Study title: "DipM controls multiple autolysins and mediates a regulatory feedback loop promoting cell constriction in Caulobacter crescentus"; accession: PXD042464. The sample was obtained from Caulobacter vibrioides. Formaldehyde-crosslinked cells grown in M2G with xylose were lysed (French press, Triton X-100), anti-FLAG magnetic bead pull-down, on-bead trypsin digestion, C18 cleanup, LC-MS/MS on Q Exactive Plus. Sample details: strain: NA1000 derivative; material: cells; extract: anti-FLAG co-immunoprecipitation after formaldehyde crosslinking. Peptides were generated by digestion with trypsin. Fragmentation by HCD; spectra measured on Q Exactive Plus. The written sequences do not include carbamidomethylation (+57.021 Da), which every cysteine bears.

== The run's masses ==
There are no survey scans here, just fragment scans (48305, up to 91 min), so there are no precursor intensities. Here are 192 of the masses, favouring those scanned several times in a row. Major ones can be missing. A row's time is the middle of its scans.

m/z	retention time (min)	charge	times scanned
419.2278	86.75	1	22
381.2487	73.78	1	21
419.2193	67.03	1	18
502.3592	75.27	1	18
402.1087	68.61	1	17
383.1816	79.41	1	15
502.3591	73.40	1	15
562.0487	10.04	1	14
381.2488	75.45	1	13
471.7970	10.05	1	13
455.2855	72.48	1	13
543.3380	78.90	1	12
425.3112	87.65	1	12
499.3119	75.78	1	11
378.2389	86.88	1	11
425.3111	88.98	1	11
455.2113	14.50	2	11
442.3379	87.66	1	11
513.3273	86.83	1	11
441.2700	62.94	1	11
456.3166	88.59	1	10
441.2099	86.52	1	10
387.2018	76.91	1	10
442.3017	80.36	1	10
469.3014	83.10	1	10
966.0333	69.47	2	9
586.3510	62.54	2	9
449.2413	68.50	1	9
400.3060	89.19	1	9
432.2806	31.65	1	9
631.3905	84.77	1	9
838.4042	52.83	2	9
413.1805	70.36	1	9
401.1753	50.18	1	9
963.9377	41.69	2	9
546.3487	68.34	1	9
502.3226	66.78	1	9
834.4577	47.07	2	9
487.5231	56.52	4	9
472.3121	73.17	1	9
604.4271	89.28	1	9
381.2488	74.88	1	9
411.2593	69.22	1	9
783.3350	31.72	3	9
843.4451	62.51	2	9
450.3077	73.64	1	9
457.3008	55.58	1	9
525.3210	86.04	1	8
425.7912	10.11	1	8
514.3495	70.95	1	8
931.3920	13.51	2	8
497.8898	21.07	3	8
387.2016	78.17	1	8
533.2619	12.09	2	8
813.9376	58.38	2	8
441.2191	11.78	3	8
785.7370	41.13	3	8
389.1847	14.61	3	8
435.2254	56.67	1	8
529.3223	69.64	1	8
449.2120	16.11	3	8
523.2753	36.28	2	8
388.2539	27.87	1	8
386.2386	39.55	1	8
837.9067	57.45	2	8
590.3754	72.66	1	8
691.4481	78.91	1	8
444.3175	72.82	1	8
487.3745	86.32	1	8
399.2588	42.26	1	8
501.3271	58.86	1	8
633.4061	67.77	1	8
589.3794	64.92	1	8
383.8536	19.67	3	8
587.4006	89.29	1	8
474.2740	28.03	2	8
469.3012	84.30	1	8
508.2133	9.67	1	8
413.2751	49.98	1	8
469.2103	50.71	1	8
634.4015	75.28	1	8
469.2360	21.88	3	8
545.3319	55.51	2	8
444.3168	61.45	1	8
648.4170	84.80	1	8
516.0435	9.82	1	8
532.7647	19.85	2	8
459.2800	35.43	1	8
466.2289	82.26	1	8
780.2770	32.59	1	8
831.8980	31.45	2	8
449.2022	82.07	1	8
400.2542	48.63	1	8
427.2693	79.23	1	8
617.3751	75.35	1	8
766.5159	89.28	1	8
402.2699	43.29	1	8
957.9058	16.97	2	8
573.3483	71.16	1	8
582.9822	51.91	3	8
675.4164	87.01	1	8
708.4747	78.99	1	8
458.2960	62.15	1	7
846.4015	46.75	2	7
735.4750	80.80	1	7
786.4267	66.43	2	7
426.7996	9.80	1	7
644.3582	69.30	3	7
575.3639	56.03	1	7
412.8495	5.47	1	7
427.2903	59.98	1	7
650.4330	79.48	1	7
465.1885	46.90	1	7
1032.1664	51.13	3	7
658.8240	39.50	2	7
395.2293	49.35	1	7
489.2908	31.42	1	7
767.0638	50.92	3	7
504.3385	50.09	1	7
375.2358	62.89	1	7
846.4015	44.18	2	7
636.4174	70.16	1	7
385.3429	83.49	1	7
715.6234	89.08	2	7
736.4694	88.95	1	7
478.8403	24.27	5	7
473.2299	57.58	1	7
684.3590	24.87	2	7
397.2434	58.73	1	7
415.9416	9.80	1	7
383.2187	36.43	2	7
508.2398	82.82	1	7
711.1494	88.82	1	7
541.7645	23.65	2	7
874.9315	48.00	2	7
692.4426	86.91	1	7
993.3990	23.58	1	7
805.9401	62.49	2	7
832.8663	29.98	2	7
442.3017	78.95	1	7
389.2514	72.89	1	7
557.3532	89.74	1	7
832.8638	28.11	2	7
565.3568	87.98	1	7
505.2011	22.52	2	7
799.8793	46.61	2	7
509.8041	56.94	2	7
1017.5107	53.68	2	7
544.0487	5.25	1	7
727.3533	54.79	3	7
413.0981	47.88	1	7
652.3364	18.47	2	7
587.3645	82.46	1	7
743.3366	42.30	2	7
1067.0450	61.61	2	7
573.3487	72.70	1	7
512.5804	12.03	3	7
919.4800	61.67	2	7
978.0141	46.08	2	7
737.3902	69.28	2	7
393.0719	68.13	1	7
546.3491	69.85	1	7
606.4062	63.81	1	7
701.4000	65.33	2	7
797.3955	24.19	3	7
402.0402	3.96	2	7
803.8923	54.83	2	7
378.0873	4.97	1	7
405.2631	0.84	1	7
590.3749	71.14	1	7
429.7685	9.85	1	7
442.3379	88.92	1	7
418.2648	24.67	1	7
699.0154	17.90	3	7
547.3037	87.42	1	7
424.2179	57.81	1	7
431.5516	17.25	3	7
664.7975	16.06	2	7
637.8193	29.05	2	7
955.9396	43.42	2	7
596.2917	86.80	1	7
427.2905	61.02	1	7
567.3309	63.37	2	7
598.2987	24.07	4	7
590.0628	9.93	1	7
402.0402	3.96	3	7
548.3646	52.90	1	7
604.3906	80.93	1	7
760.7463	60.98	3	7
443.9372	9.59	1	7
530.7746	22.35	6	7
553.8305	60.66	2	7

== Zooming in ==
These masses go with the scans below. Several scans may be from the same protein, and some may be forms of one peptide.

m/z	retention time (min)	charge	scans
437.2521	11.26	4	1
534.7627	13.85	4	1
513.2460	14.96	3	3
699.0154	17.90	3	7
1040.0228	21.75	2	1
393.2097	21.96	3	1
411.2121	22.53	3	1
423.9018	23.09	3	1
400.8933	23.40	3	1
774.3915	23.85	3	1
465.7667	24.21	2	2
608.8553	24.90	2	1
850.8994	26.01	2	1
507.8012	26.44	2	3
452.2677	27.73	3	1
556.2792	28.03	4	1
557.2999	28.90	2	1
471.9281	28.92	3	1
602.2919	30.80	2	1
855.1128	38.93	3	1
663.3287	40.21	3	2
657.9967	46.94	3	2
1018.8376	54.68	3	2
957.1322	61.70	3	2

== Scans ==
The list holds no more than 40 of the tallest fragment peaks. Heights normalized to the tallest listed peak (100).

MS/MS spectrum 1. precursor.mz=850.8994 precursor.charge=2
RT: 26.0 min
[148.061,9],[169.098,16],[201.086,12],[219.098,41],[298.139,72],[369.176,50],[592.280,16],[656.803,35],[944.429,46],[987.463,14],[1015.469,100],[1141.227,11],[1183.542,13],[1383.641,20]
Peptide: ERAEETVEAPAEAVAE
Reliability: 0.90
Alternative assignments: none close
Source protein: DEAD-box ATP-dependent RNA helicase RhpA (rhlB, A0A0H3C8I9)
Peak identities: y1 at 148.061, int(AP) at 169.098, y2-H2O at 201.086, y2 at 219.098, int(EAP) at 298.139, int(EAPA) at 369.176, b11++ at 592.280, b12++ at 656.803, b8 at 944.429, b9 at 1015.469, b11 at 1183.542, b13 at 1383.641

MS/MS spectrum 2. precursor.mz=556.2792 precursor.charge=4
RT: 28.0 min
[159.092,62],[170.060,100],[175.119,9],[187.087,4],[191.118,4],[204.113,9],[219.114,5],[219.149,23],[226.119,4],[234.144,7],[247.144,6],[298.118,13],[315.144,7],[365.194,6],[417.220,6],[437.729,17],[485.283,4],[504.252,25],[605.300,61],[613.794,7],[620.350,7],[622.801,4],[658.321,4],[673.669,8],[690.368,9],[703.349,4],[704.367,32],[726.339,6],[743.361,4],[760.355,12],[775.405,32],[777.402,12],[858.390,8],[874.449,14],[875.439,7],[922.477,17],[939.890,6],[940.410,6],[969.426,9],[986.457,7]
Peptide: WQITREDQDKFAVTSQNR
Reliability: 0.90
Alternative assignments: none close
Source protein: Acetyl-CoA acetyltransferase (CCNA_00544, A0A0H3C5Q0)
Peak identities: W immonium at 159.092, y1 at 175.119, int(FA-CO) at 191.118, int(FA) at 219.114, b2-NH3 at 298.118, b2 at 315.144, y3 at 417.220, y4 at 504.252, y5 at 605.300, y6 at 704.367, y13-H2O++ at 760.355, y7 at 775.405, y8 at 922.477

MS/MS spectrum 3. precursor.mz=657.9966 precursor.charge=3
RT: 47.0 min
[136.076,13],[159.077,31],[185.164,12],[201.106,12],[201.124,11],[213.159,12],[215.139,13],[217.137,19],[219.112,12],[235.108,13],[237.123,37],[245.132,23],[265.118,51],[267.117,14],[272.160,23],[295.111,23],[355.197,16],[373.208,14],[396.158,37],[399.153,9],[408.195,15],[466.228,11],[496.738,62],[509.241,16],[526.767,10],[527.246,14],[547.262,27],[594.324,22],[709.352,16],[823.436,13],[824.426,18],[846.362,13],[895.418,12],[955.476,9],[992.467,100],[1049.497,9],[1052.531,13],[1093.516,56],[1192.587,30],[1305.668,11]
Peptide: TGITYMLVTPADDKGFDK
Reliability: 0.99
Alternative assignments: none close
Source protein: DEAD-box ATP-dependent RNA helicase RhpA (rhlB, A0A0H3C8I9)
Peak identities: Y immonium at 136.076, b2 at 159.077, int(LV-CO) at 185.164, int(VT) at 201.124, int(LV) at 213.159, int(IT) at 215.139, int(ML-CO) at 217.137, int(TY-CO) at 237.123, int(ML) at 245.132, int(TY) at 265.118, int(YM-CO) at 267.117, b3 at 272.160, int(YM) at 295.111, b4-H2O at 355.197, b4 at 373.208, int(TYM) at 396.158, int(PADD) at 399.153, int(YML) at 408.195, y4 at 466.228, y9++ at 496.738, int(ITYM) at 509.241, int(PADDK) at 527.246, y10++ at 547.262, y5 at 594.324, y6 at 709.352, y8 at 895.418, y9 at 992.467, y10 at 1093.516, y11 at 1192.587, y12 at 1305.668

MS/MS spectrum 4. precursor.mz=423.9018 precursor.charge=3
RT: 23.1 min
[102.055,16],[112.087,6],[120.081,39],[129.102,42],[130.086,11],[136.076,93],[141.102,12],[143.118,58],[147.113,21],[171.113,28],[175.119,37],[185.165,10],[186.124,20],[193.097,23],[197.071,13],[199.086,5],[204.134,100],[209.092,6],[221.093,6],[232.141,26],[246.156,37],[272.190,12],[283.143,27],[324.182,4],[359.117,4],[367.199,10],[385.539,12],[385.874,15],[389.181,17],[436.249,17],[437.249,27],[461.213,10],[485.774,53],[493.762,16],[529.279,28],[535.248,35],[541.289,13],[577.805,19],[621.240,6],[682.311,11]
Peptide: GLEPGTGDVLRR
Reliability: 0.90
Alternative assignments: none close
Source protein: Methyltransferase (CCNA_01056, A0A0H3C6D5)
Peak identities: E immonium at 102.055, R-NH3 immonium at 112.087, a2 at 143.118, b2 at 171.113, y1 at 175.119, y4++ at 272.190, y10+++ at 367.199, y8++ at 437.249, y9++ at 485.774, y10-H2O++ at 541.289

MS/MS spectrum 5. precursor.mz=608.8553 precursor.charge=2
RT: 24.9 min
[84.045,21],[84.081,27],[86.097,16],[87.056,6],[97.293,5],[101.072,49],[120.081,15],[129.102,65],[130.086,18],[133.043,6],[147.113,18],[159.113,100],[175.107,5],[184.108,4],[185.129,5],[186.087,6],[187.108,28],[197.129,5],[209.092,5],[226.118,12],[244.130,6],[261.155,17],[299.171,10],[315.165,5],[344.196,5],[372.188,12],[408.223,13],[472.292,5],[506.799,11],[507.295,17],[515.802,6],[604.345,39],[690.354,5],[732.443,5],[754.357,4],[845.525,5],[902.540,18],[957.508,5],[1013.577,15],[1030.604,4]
Peptide: SVQGLKPVFNK
Reliability: 0.99
Alternative assignments: none close
Source protein: Acetyl-CoA acetyltransferase (CCNA_00544, A0A0H3C5Q0)
Peak identities: Q-NH3 immonium at 84.045, K-NH3 immonium at 84.081, L/I immonium at 86.097, N immonium at 87.056, Q immonium at 101.072, F immonium at 120.081, y1-H2O at 129.102, y1-NH3 at 130.086, y1 at 147.113, a2 at 159.113, int(QG) at 186.087, b2 at 187.108, int(PV) at 197.129, y2-NH3 at 244.130, y2 at 261.155, int(QGL) at 299.171, b3 at 315.165, int(PVF) at 344.196, b4 at 372.188, y3 at 408.223, int(KPVF) at 472.292, y4 at 507.295, y9++ at 515.802, y5 at 604.345, y6 at 732.443, y7 at 845.525, y8 at 902.540, y9-NH3 at 1013.577, y9 at 1030.604

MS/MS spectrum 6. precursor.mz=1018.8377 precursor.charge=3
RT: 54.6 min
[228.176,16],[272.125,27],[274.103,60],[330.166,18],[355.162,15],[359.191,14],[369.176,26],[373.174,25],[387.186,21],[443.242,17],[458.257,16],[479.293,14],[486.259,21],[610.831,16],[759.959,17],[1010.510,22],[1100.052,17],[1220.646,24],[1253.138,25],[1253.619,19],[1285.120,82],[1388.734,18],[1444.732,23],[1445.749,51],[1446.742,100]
Peptide: VGDTLPAATFM[+15.9949]TSTAEGPAPISTDDIFKGK
Reliability: 0.90
Alternative assignments: none close
Source protein: Glutathione-dependent peroxiredoxin (CCNA_03505, A0A0H3CD91)
Peak identities: b3 at 272.125, int(GDT) at 274.103, int(DTL) at 330.166, b4-H2O at 355.162, b4 at 373.174, int(GDTL) at 387.186, a5 at 458.257, y4 at 479.293, b5 at 486.259, y11++ at 610.831, y9 at 1010.510, y11 at 1220.646, y25++ at 1285.120, y13 at 1388.734, y14 at 1445.749

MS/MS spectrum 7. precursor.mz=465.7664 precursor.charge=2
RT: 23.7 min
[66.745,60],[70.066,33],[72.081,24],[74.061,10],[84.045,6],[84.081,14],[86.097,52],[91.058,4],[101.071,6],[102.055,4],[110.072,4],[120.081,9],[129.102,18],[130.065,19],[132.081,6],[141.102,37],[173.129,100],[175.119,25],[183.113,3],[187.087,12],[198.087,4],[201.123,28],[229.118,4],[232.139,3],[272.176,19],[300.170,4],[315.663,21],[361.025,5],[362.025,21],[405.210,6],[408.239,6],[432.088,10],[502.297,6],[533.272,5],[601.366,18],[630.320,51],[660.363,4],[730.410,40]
Peptide: TVEVEVVR
Reliability: 0.99
Alternative assignments: none close
Source protein: Methyltransferase (CCNA_01056, A0A0H3C6D5)
Peak identities: V immonium at 72.081, a1 at 74.061, E-H2O immonium at 84.045, E immonium at 102.055, a2 at 173.129, y1 at 175.119, b2-H2O at 183.113, b2 at 201.123, y4 at 502.297, y5 at 601.366, y6 at 730.410

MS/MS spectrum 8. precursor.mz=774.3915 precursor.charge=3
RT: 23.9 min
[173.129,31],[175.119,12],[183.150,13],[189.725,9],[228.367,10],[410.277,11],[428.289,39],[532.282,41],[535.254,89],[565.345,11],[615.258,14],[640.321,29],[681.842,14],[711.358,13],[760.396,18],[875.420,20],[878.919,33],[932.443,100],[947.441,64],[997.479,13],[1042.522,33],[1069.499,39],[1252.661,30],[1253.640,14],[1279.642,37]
Peptide: SLKVHGYDAAPIHGDLDQTQR
Reliability: 0.99
Alternative assignments: none close
Source protein: DEAD-box ATP-dependent RNA helicase RhpA (rhlB, A0A0H3C8I9)
Peak identities: a2 at 173.129, y1 at 175.119, b4-H2O at 410.277, b4 at 428.289, y4 at 532.282, y9++ at 535.254, b5 at 565.345, y11++ at 640.321, y13++ at 711.358, y6 at 760.396, y7 at 875.420, y16++ at 878.919, y8 at 932.443, y17++ at 947.441, b10 at 1042.522, y9 at 1069.499, b12 at 1252.661, y11 at 1279.642

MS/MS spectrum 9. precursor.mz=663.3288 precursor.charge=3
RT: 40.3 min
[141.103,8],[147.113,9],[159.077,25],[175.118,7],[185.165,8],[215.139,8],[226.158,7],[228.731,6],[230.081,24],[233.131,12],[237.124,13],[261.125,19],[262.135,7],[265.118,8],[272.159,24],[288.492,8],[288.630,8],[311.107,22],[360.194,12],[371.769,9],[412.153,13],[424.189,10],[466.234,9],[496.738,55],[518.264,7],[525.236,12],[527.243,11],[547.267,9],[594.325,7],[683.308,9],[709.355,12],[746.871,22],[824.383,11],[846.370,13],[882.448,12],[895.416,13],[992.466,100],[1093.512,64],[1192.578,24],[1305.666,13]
Relative to scan 3, this peptide measures about 16.00 Da heavier. The peaks in common include that scan's y6, y8, y9, y9++, y10, y10++, y11 and y12.
Peptide: TGITYM[+15.9949]LVTPADDKGFDK
Reliability: 0.99
Alternative assignments: none close
Source protein: DEAD-box ATP-dependent RNA helicase RhpA (rhlB, A0A0H3C8I9)
Peak identities: y1 at 147.113, b2 at 159.077, int(IT) at 215.139, int(M[+15.9949]L-CO) at 233.131, int(TY-CO) at 237.124, int(M[+15.9949]L) at 261.125, y2 at 262.135, int(TY) at 265.118, b3 at 272.159, int(YM[+15.9949]) at 311.107, int(M[+15.9949]LV) at 360.194, int(TYM[+15.9949]) at 412.153, int(YM[+15.9949]L) at 424.189, y4 at 466.234, y9++ at 496.738, b5-H2O at 518.264, int(ITYM[+15.9949]) at 525.236, int(PADDK) at 527.243, y10++ at 547.267, y5 at 594.325, b6 at 683.308, y6 at 709.355, y7 at 824.383, y8 at 895.416, y9 at 992.466, y10 at 1093.512, y11 at 1192.578, y12 at 1305.666

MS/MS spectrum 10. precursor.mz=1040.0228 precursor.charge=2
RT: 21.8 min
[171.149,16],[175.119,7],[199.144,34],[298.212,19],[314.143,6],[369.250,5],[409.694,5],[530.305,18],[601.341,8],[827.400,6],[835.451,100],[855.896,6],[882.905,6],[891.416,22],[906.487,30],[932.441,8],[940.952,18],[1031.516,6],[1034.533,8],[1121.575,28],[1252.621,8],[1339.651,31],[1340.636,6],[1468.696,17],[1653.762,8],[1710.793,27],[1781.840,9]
Peptide: VVVAGGQESMSQAPHAQNLR
Reliability: 0.99
Alternative assignments: none close
Source protein: Acetyl-CoA acetyltransferase (CCNA_00544, A0A0H3C5Q0)
Peak identities: a2 at 171.149, y1 at 175.119, b2 at 199.144, b3 at 298.212, int(AQN) at 314.143, b4 at 369.250, y4 at 530.305, y5 at 601.341, y15++ at 827.400, y7 at 835.451, y16++ at 855.896, y17-NH3++ at 882.905, y17++ at 891.416, y8 at 906.487, y18-NH3++ at 932.441, y18++ at 940.952, p-NH3++ at 1031.516, y9 at 1034.533, y10 at 1121.575, y11 at 1252.621, y12 at 1339.651, y13 at 1468.696, y15 at 1653.762, y16 at 1710.793, y17 at 1781.840

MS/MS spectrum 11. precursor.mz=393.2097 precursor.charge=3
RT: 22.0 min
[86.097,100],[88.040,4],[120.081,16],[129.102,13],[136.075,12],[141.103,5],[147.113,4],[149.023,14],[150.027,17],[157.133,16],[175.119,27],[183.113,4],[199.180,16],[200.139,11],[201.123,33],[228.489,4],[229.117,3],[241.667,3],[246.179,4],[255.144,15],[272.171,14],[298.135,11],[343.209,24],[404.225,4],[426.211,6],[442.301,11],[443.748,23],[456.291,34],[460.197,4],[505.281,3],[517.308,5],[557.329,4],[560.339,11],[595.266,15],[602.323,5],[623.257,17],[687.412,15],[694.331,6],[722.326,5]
Peptide: MRDGYVLAPR
Reliability: 0.99
Alternative assignments: none close
Source protein: Methyltransferase (CCNA_01056, A0A0H3C6D5)
Peak identities: L/I immonium at 86.097, D immonium at 88.040, Y immonium at 136.075, y1 at 175.119, y2-NH3 at 255.144, y2 at 272.171, y3 at 343.209, y4 at 456.291, b4 at 460.197, a5 at 595.266, b5 at 623.257, a6 at 694.331, b6 at 722.326

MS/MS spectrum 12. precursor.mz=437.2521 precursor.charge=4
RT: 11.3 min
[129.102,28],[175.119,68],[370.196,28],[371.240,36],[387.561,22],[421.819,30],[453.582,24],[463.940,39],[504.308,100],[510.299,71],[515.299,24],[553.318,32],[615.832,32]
Peptide: AERPERPVRGVQPVR
Reliability: 0.90
Alternative assignments: none close
Source protein: DEAD-box ATP-dependent RNA helicase RhpA (rhlB, A0A0H3C8I9)
Peak identities: y1 at 175.119, b6++ at 370.196, y3 at 371.240, y12+++ at 463.940, y9++ at 504.308, b11-NH3++ at 615.832

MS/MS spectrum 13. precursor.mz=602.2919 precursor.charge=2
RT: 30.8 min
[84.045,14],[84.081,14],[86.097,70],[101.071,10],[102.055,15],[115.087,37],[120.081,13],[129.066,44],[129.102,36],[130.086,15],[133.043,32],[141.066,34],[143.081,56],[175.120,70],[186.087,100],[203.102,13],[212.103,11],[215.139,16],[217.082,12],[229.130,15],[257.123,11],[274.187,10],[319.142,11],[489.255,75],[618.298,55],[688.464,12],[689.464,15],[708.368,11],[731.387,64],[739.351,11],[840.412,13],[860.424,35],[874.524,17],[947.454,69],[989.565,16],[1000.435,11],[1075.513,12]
Peptide: AGGASELEGAWR
Reliability: 0.99
Alternative assignments: none close
Source protein: Uncharacterized protein (CCNA_03773, A0A0H3CFW6)
Peak identities: E-H2O immonium at 84.045, L/I immonium at 86.097, a2 at 101.071, E immonium at 102.055, b2 at 129.066, y1 at 175.120, b3 at 186.087, int(SE) at 217.082, a4 at 229.130, b4 at 257.123, y4 at 489.255, y5 at 618.298, y6 at 731.387, y7 at 860.424, y8 at 947.454, y10 at 1075.513

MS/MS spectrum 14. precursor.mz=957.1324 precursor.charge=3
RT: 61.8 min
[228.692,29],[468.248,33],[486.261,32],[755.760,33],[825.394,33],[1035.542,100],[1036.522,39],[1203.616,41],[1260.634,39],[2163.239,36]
Against scan 6, this peptide measures about 185.12 Da lighter. The peaks in common include scan 6's b5. Moved by the same mass: that scan's y9 to 825.394 (y7 here), y11 to 1035.542 (y9 here), y13 to 1203.616 (y11 here), y14 to 1260.634 (y12 here).
Peptide: VGDTLPAATFM[+15.9949]TSTAEGPAPISTDDIFK
Reliability: 0.60
Alternative assignments: none close
Source protein: Glutathione-dependent peroxiredoxin (CCNA_03505, A0A0H3CD91), if the peptide is right
Peak identities: b5-H2O at 468.248, b5 at 486.261, y7 at 825.394, y9 at 1035.542, y11 at 1203.616, y12 at 1260.634

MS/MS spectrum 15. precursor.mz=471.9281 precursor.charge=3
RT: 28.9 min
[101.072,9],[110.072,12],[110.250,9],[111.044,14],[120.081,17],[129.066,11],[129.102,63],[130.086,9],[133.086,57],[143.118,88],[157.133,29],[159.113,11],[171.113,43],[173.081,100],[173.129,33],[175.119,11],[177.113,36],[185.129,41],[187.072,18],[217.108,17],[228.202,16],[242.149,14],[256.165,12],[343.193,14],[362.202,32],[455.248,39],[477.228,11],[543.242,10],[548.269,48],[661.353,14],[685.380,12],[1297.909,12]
Peptide: AVALAAQQIADGSAK
Reliability: 0.90
Alternative assignments: none close
Source protein: Acetyl-CoA acetyltransferase (CCNA_00544, A0A0H3C5Q0)
Peak identities: Q immonium at 101.072, y1-H2O at 129.102, y1-NH3 at 130.086, a2 at 143.118, b2 at 171.113, b3 at 242.149, int(ALA) at 256.165, y4 at 362.202, y5 at 477.228, y6 at 548.269, y7 at 661.353

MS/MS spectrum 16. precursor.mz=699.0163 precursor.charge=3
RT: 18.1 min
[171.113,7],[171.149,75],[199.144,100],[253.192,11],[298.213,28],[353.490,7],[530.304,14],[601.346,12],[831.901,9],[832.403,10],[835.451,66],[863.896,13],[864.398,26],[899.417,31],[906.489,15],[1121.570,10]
Against scan 10, this peptide measures about 16.00 Da heavier. The peaks in common include scan 10's b2, b3, y4, y5, y7, y8 and y10. Moved by the same mass, divided by the ion's charge: scan 10's y16++ to 863.896, y17++ to 899.417.
Peptide: VVVAGGQESM[+15.9949]SQAPHAQNLR
Reliability: 0.90
Alternative assignments: none close
Source protein: Acetyl-CoA acetyltransferase (CCNA_00544, A0A0H3C5Q0)
Peak identities: int(VA) at 171.113, a2 at 171.149, b2 at 199.144, b3 at 298.213, y4 at 530.304, y5 at 601.346, y16-CH4SO++ at 831.901, y16-CH4SO++ M+1 at 832.403, y7 at 835.451, y16++ at 863.896, y16++ M+1 at 864.398, y17++ at 899.417, y8 at 906.489, y10 at 1121.570

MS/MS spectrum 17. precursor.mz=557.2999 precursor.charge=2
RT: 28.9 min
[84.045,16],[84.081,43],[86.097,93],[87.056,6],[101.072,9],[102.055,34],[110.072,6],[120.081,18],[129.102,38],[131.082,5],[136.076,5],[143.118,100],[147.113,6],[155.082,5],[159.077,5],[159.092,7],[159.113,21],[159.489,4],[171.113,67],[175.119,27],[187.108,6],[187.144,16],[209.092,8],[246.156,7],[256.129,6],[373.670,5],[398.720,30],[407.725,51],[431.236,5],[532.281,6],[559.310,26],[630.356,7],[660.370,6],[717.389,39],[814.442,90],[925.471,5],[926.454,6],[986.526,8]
Against scan 4, this peptide measures about 156.10 Da lighter. Shared peaks include scan 4's b2 and y1. Moved by the same mass, divided by the ion's charge: that scan's y9++ to 407.725 (y8++ here).
Peptide: GLEPGTGDVLR
Reliability: 0.99
Alternative assignments: none close
Source protein: Methyltransferase (CCNA_01056, A0A0H3C6D5)
Peak identities: E-H2O immonium at 84.045, L/I immonium at 86.097, E immonium at 102.055, int(GT-CO) at 131.082, a2 at 143.118, int(PG) at 155.082, int(GT) at 159.077, b2 at 171.113, y1 at 175.119, int(PGT) at 256.129, y8-H2O++ at 398.720, y8++ at 407.725, y6 at 660.370, y7 at 717.389, y8 at 814.442, y9-H2O at 925.471, y9-NH3 at 926.454

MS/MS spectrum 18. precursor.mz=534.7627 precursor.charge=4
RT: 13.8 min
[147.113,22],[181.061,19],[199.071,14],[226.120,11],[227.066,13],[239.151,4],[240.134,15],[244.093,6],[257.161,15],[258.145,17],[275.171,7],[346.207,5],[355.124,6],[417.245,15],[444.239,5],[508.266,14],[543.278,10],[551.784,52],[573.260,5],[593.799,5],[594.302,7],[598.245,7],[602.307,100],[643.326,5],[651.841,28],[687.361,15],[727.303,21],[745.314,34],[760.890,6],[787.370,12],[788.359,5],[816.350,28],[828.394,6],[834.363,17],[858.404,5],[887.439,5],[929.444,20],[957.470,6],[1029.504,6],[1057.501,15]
Peptide: EDQDKFAVTSQNRAEAAQK
Reliability: 0.99
Alternative assignments: none close
Source protein: Acetyl-CoA acetyltransferase (CCNA_00544, A0A0H3C5Q0)
Peak identities: y1 at 147.113, b2-H2O at 227.066, int(DQ) at 244.093, y2-H2O at 257.161, y2-NH3 at 258.145, y2 at 275.171, y3 at 346.207, b3-H2O at 355.124, y4 at 417.245, y8++ at 444.239, y9++ at 508.266, y10++ at 551.784, y11-NH3++ at 593.799, y11-NH3++ M+1 at 594.302, b5-H2O at 598.245, y11++ at 602.307, y12-NH3++ at 643.326, y12++ at 651.841, y13++ at 687.361, b6-H2O at 745.314, y14++ at 760.890, b14-NH3++ at 787.370, b7-H2O at 816.350, b7 at 834.363

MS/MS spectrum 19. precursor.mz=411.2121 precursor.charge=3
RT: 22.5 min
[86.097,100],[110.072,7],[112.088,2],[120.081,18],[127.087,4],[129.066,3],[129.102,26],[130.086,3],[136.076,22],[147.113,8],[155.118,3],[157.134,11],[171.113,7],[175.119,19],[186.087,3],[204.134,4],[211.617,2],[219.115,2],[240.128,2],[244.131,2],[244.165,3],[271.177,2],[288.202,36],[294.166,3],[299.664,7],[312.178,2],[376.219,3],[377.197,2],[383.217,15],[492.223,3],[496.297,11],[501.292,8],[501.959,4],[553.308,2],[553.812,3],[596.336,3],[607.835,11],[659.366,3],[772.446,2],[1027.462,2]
Peptide: TPTCIYLAHR
Reliability: 0.99
Alternative assignments: none close
Source protein: Putative pyruvate, phosphate dikinase regulatory protein (CC_0001, Q9AC59)
Peak identities: L/I immonium at 86.097, H immonium at 110.072, R-NH3 immonium at 112.088, Y immonium at 136.076, a2 at 171.113, y1 at 175.119, y2-H2O at 294.166, y2 at 312.178, y3 at 383.217, y4 at 496.297, y5 at 659.366, y6 at 772.446

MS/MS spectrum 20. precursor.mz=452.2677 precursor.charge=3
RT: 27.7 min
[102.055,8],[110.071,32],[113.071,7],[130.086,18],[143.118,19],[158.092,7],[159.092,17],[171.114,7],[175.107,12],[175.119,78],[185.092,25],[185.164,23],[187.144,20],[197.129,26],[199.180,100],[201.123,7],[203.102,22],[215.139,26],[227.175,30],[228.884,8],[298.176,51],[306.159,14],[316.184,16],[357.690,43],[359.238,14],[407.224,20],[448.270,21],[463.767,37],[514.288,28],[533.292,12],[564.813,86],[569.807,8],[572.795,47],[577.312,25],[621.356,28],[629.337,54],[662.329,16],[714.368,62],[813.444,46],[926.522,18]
Peptide: ILTTLVHEMK[+14.0157]R
Reliability: 0.85
Alternative assignments: none close
Source protein: Acetyl-CoA acetyltransferase (CCNA_00544, A0A0H3C5Q0)
Peak identities: E immonium at 102.055, H immonium at 110.071, y1-NH3 at 158.092, int(TT-CO) at 175.107, y1 at 175.119, int(TT-H2O) at 185.092, int(LT-CO) at 187.144, int(LT-H2O) at 197.129, a2 at 199.180, int(TT) at 203.102, int(LT) at 215.139, b2 at 227.175, int(LTT-H2O) at 298.176, int(LTT) at 316.184, y5++ at 357.690, y6++ at 407.224, y3 at 448.270, y7++ at 463.767, y8++ at 514.288, y9++ at 564.813, y4 at 577.312, y10++ at 621.356, y5 at 714.368, y6 at 813.444, y7 at 926.522

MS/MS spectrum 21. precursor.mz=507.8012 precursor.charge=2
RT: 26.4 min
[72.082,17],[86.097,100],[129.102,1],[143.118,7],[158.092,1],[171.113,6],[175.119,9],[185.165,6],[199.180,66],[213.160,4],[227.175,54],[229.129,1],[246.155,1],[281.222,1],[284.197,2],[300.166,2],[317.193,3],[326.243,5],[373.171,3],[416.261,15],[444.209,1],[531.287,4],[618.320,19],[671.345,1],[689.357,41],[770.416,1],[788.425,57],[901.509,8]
Peptide: ILVASDVAAR
Reliability: 0.99
Alternative assignments: none close
Source protein: DEAD-box ATP-dependent RNA helicase RhpA (rhlB, A0A0H3C8I9)
Peak identities: V immonium at 72.082, L/I immonium at 86.097, int(VA-CO) at 143.118, y1-NH3 at 158.092, int(VA) at 171.113, y1 at 175.119, int(LV-CO) at 185.165, a2 at 199.180, int(LV) at 213.160, b2 at 227.175, y2-NH3 at 229.129, y2 at 246.155, int(LVA) at 284.197, y3-NH3 at 300.166, y3 at 317.193, b3 at 326.243, int(VASD) at 373.171, y4 at 416.261, y5 at 531.287, y6 at 618.320, y7-H2O at 671.345, y7 at 689.357, y8-H2O at 770.416, y8 at 788.425, y9 at 901.509

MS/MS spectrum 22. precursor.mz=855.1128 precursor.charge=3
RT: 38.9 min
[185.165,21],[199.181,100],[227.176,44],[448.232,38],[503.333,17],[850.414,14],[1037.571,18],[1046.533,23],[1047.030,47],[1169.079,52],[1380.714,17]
Peptide: LIGSTPDEEKLDLDYSNAVTVKR
Reliability: 0.60
Alternative assignments: none close
Source protein: DEAD-box ATP-dependent RNA helicase RhpA (rhlB, A0A0H3C8I9), if the peptide is right
Peak identities: a2 at 199.181, b2 at 227.176, y4 at 503.333, y9 at 1037.571, y18++ at 1046.533, y18++ M+1 at 1047.030, y21++ at 1169.079, y12 at 1380.714

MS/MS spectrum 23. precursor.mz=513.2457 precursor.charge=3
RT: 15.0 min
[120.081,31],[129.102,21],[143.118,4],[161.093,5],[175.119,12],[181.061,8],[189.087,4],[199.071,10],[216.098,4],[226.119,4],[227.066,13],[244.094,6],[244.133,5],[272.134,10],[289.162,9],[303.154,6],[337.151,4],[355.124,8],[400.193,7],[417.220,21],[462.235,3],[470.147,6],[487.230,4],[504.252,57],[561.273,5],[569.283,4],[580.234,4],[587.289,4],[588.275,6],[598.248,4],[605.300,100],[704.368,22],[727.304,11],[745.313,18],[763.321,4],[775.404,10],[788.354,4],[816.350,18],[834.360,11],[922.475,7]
Relative to scan 2, the neutral mass is about 684.37 Da lighter. Recurring here: scan 2's y1, y3, y4, y5, y6, y7 and y8.
Peptide: EDQDKFAVTSQNR
Reliability: 0.99
Alternative assignments: none close
Source protein: Acetyl-CoA acetyltransferase (CCNA_00544, A0A0H3C5Q0)
Peak identities: F immonium at 120.081, int(TS-CO) at 161.093, y1 at 175.119, int(TS) at 189.087, int(SQ) at 216.098, b2-H2O at 227.066, int(DQ) at 244.094, y2-NH3 at 272.134, y2 at 289.162, y5++ at 303.154, b3-H2O at 355.124, y3-NH3 at 400.193, y3 at 417.220, int(DKFA) at 462.235, b4-H2O at 470.147, y4-NH3 at 487.230, y4 at 504.252, y5-H2O at 587.289, y5-NH3 at 588.275, b5-H2O at 598.248, y5 at 605.300, y6 at 704.368, b6-H2O at 745.313, b6 at 763.321, y7 at 775.404, b7-H2O at 816.350, b7 at 834.360, y8 at 922.475

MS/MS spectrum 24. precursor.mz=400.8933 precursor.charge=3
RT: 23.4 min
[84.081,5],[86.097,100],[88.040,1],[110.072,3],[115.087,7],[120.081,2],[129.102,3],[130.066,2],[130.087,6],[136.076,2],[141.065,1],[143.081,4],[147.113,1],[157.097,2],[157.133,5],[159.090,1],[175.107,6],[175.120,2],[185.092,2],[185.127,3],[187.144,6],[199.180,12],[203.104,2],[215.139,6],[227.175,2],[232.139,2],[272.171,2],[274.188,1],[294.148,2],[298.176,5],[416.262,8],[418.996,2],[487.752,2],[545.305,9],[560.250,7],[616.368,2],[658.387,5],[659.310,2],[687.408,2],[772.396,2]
Against scan 20, the neutral mass is about 154.12 Da lighter. The peaks in common include scan 20's b2. Moved by the same mass, divided by the ion's charge: scan 20's y3 to 294.148 (y2 here), y5 to 560.250 (y4 here), y6 to 659.310 (y5 here), y7 to 772.396 (y6 here), y9++ to 487.752 (y8++ here).
Peptide: ILTTLVHEM[+15.9949]K
Reliability: 0.99
Alternative assignments: none close
Source protein: Acetyl-CoA acetyltransferase (CCNA_00544, A0A0H3C5Q0)
Peak identities: K-NH3 immonium at 84.081, L/I immonium at 86.097, H immonium at 110.072, y1-H2O at 129.102, y1-NH3 at 130.087, y1 at 147.113, int(TT-CO) at 175.107, int(TT-H2O) at 185.092, int(LT-CO) at 187.144, a2 at 199.180, int(TT) at 203.104, int(LT) at 215.139, b2 at 227.175, y2 at 294.148, y8++ at 487.752, y4 at 560.250, y5 at 659.310, y6 at 772.396

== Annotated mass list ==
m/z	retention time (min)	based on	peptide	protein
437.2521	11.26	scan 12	AERPERPVRGVQPVR	rhlB
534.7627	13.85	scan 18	EDQDKFAVTSQNRAEAAQK	Acetyl-CoA acetyltransferase (A0A0H3C5Q0)
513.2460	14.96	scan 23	EDQDKFAVTSQNR	Acetyl-CoA acetyltransferase (A0A0H3C5Q0)
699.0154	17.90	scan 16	VVVAGGQESM[+15.9949]SQAPHAQNLR	Acetyl-CoA acetyltransferase (A0A0H3C5Q0)
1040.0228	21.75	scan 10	VVVAGGQESMSQAPHAQNLR	Acetyl-CoA acetyltransferase (A0A0H3C5Q0)
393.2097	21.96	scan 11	MRDGYVLAPR	Methyltransferase (A0A0H3C6D5)
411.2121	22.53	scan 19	TPTCIYLAHR	CC_0001
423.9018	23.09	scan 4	GLEPGTGDVLRR	Methyltransferase (A0A0H3C6D5)
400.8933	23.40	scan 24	ILTTLVHEM[+15.9949]K	Acetyl-CoA acetyltransferase (A0A0H3C5Q0)
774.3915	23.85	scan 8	SLKVHGYDAAPIHGDLDQTQR	rhlB
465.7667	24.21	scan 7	TVEVEVVR	Methyltransferase (A0A0H3C6D5)
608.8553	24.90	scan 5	SVQGLKPVFNK	Acetyl-CoA acetyltransferase (A0A0H3C5Q0)
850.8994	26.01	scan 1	ERAEETVEAPAEAVAE	rhlB
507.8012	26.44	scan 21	ILVASDVAAR	rhlB
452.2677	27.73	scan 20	ILTTLVHEMK[+14.0157]R	Acetyl-CoA acetyltransferase (A0A0H3C5Q0)
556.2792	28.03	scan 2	WQITREDQDKFAVTSQNR	Acetyl-CoA acetyltransferase (A0A0H3C5Q0)
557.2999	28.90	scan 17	GLEPGTGDVLR	Methyltransferase (A0A0H3C6D5)
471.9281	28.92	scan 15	AVALAAQQIADGSAK	Acetyl-CoA acetyltransferase (A0A0H3C5Q0)
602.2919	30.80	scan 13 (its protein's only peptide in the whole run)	AGGASELEGAWR	Uncharacterized protein (A0A0H3CFW6) (rests on one peptide)
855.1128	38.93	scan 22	LIGSTPDEEKLDLDYSNAVTVKR (uncertain)	rhlB, if the peptide is right
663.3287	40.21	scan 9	TGITYM[+15.9949]LVTPADDKGFDK	rhlB
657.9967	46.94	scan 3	TGITYMLVTPADDKGFDK	rhlB
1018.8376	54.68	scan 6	VGDTLPAATFM[+15.9949]TSTAEGPAPISTDDIFKGK	Glutathione-dependent peroxiredoxin (A0A0H3CD91)
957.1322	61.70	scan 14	VGDTLPAATFM[+15.9949]TSTAEGPAPISTDDIFK (uncertain)	Glutathione-dependent peroxiredoxin (A0A0H3CD91), if the peptide is right

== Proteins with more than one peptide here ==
- Scans 1, 3, 8, 9, 12 and 21: 5 peptides of DEAD-box ATP-dependent RNA helicase RhpA (rhlB, A0A0H3C8I9). These scans cover residues 265-285, 299-308, 343-360, 418-433 and 475-489 of its 517 residues. Scan 22 may belong here too.
- Scans 2, 5, 10, 15, 16, 18, 20, 23 and 24: 8 peptides of Acetyl-CoA acetyltransferase (CCNA_00544, A0A0H3C5Q0). These scans cover residues 94-128, 167-190, 226-236 and 356-366 of its 391 residues.
- Scans 4, 7, 11 and 17: 4 peptides of Methyltransferase (CCNA_01056, A0A0H3C6D5). These scans cover residues 185-194, 210-221 and 316-323 of its 435 residues.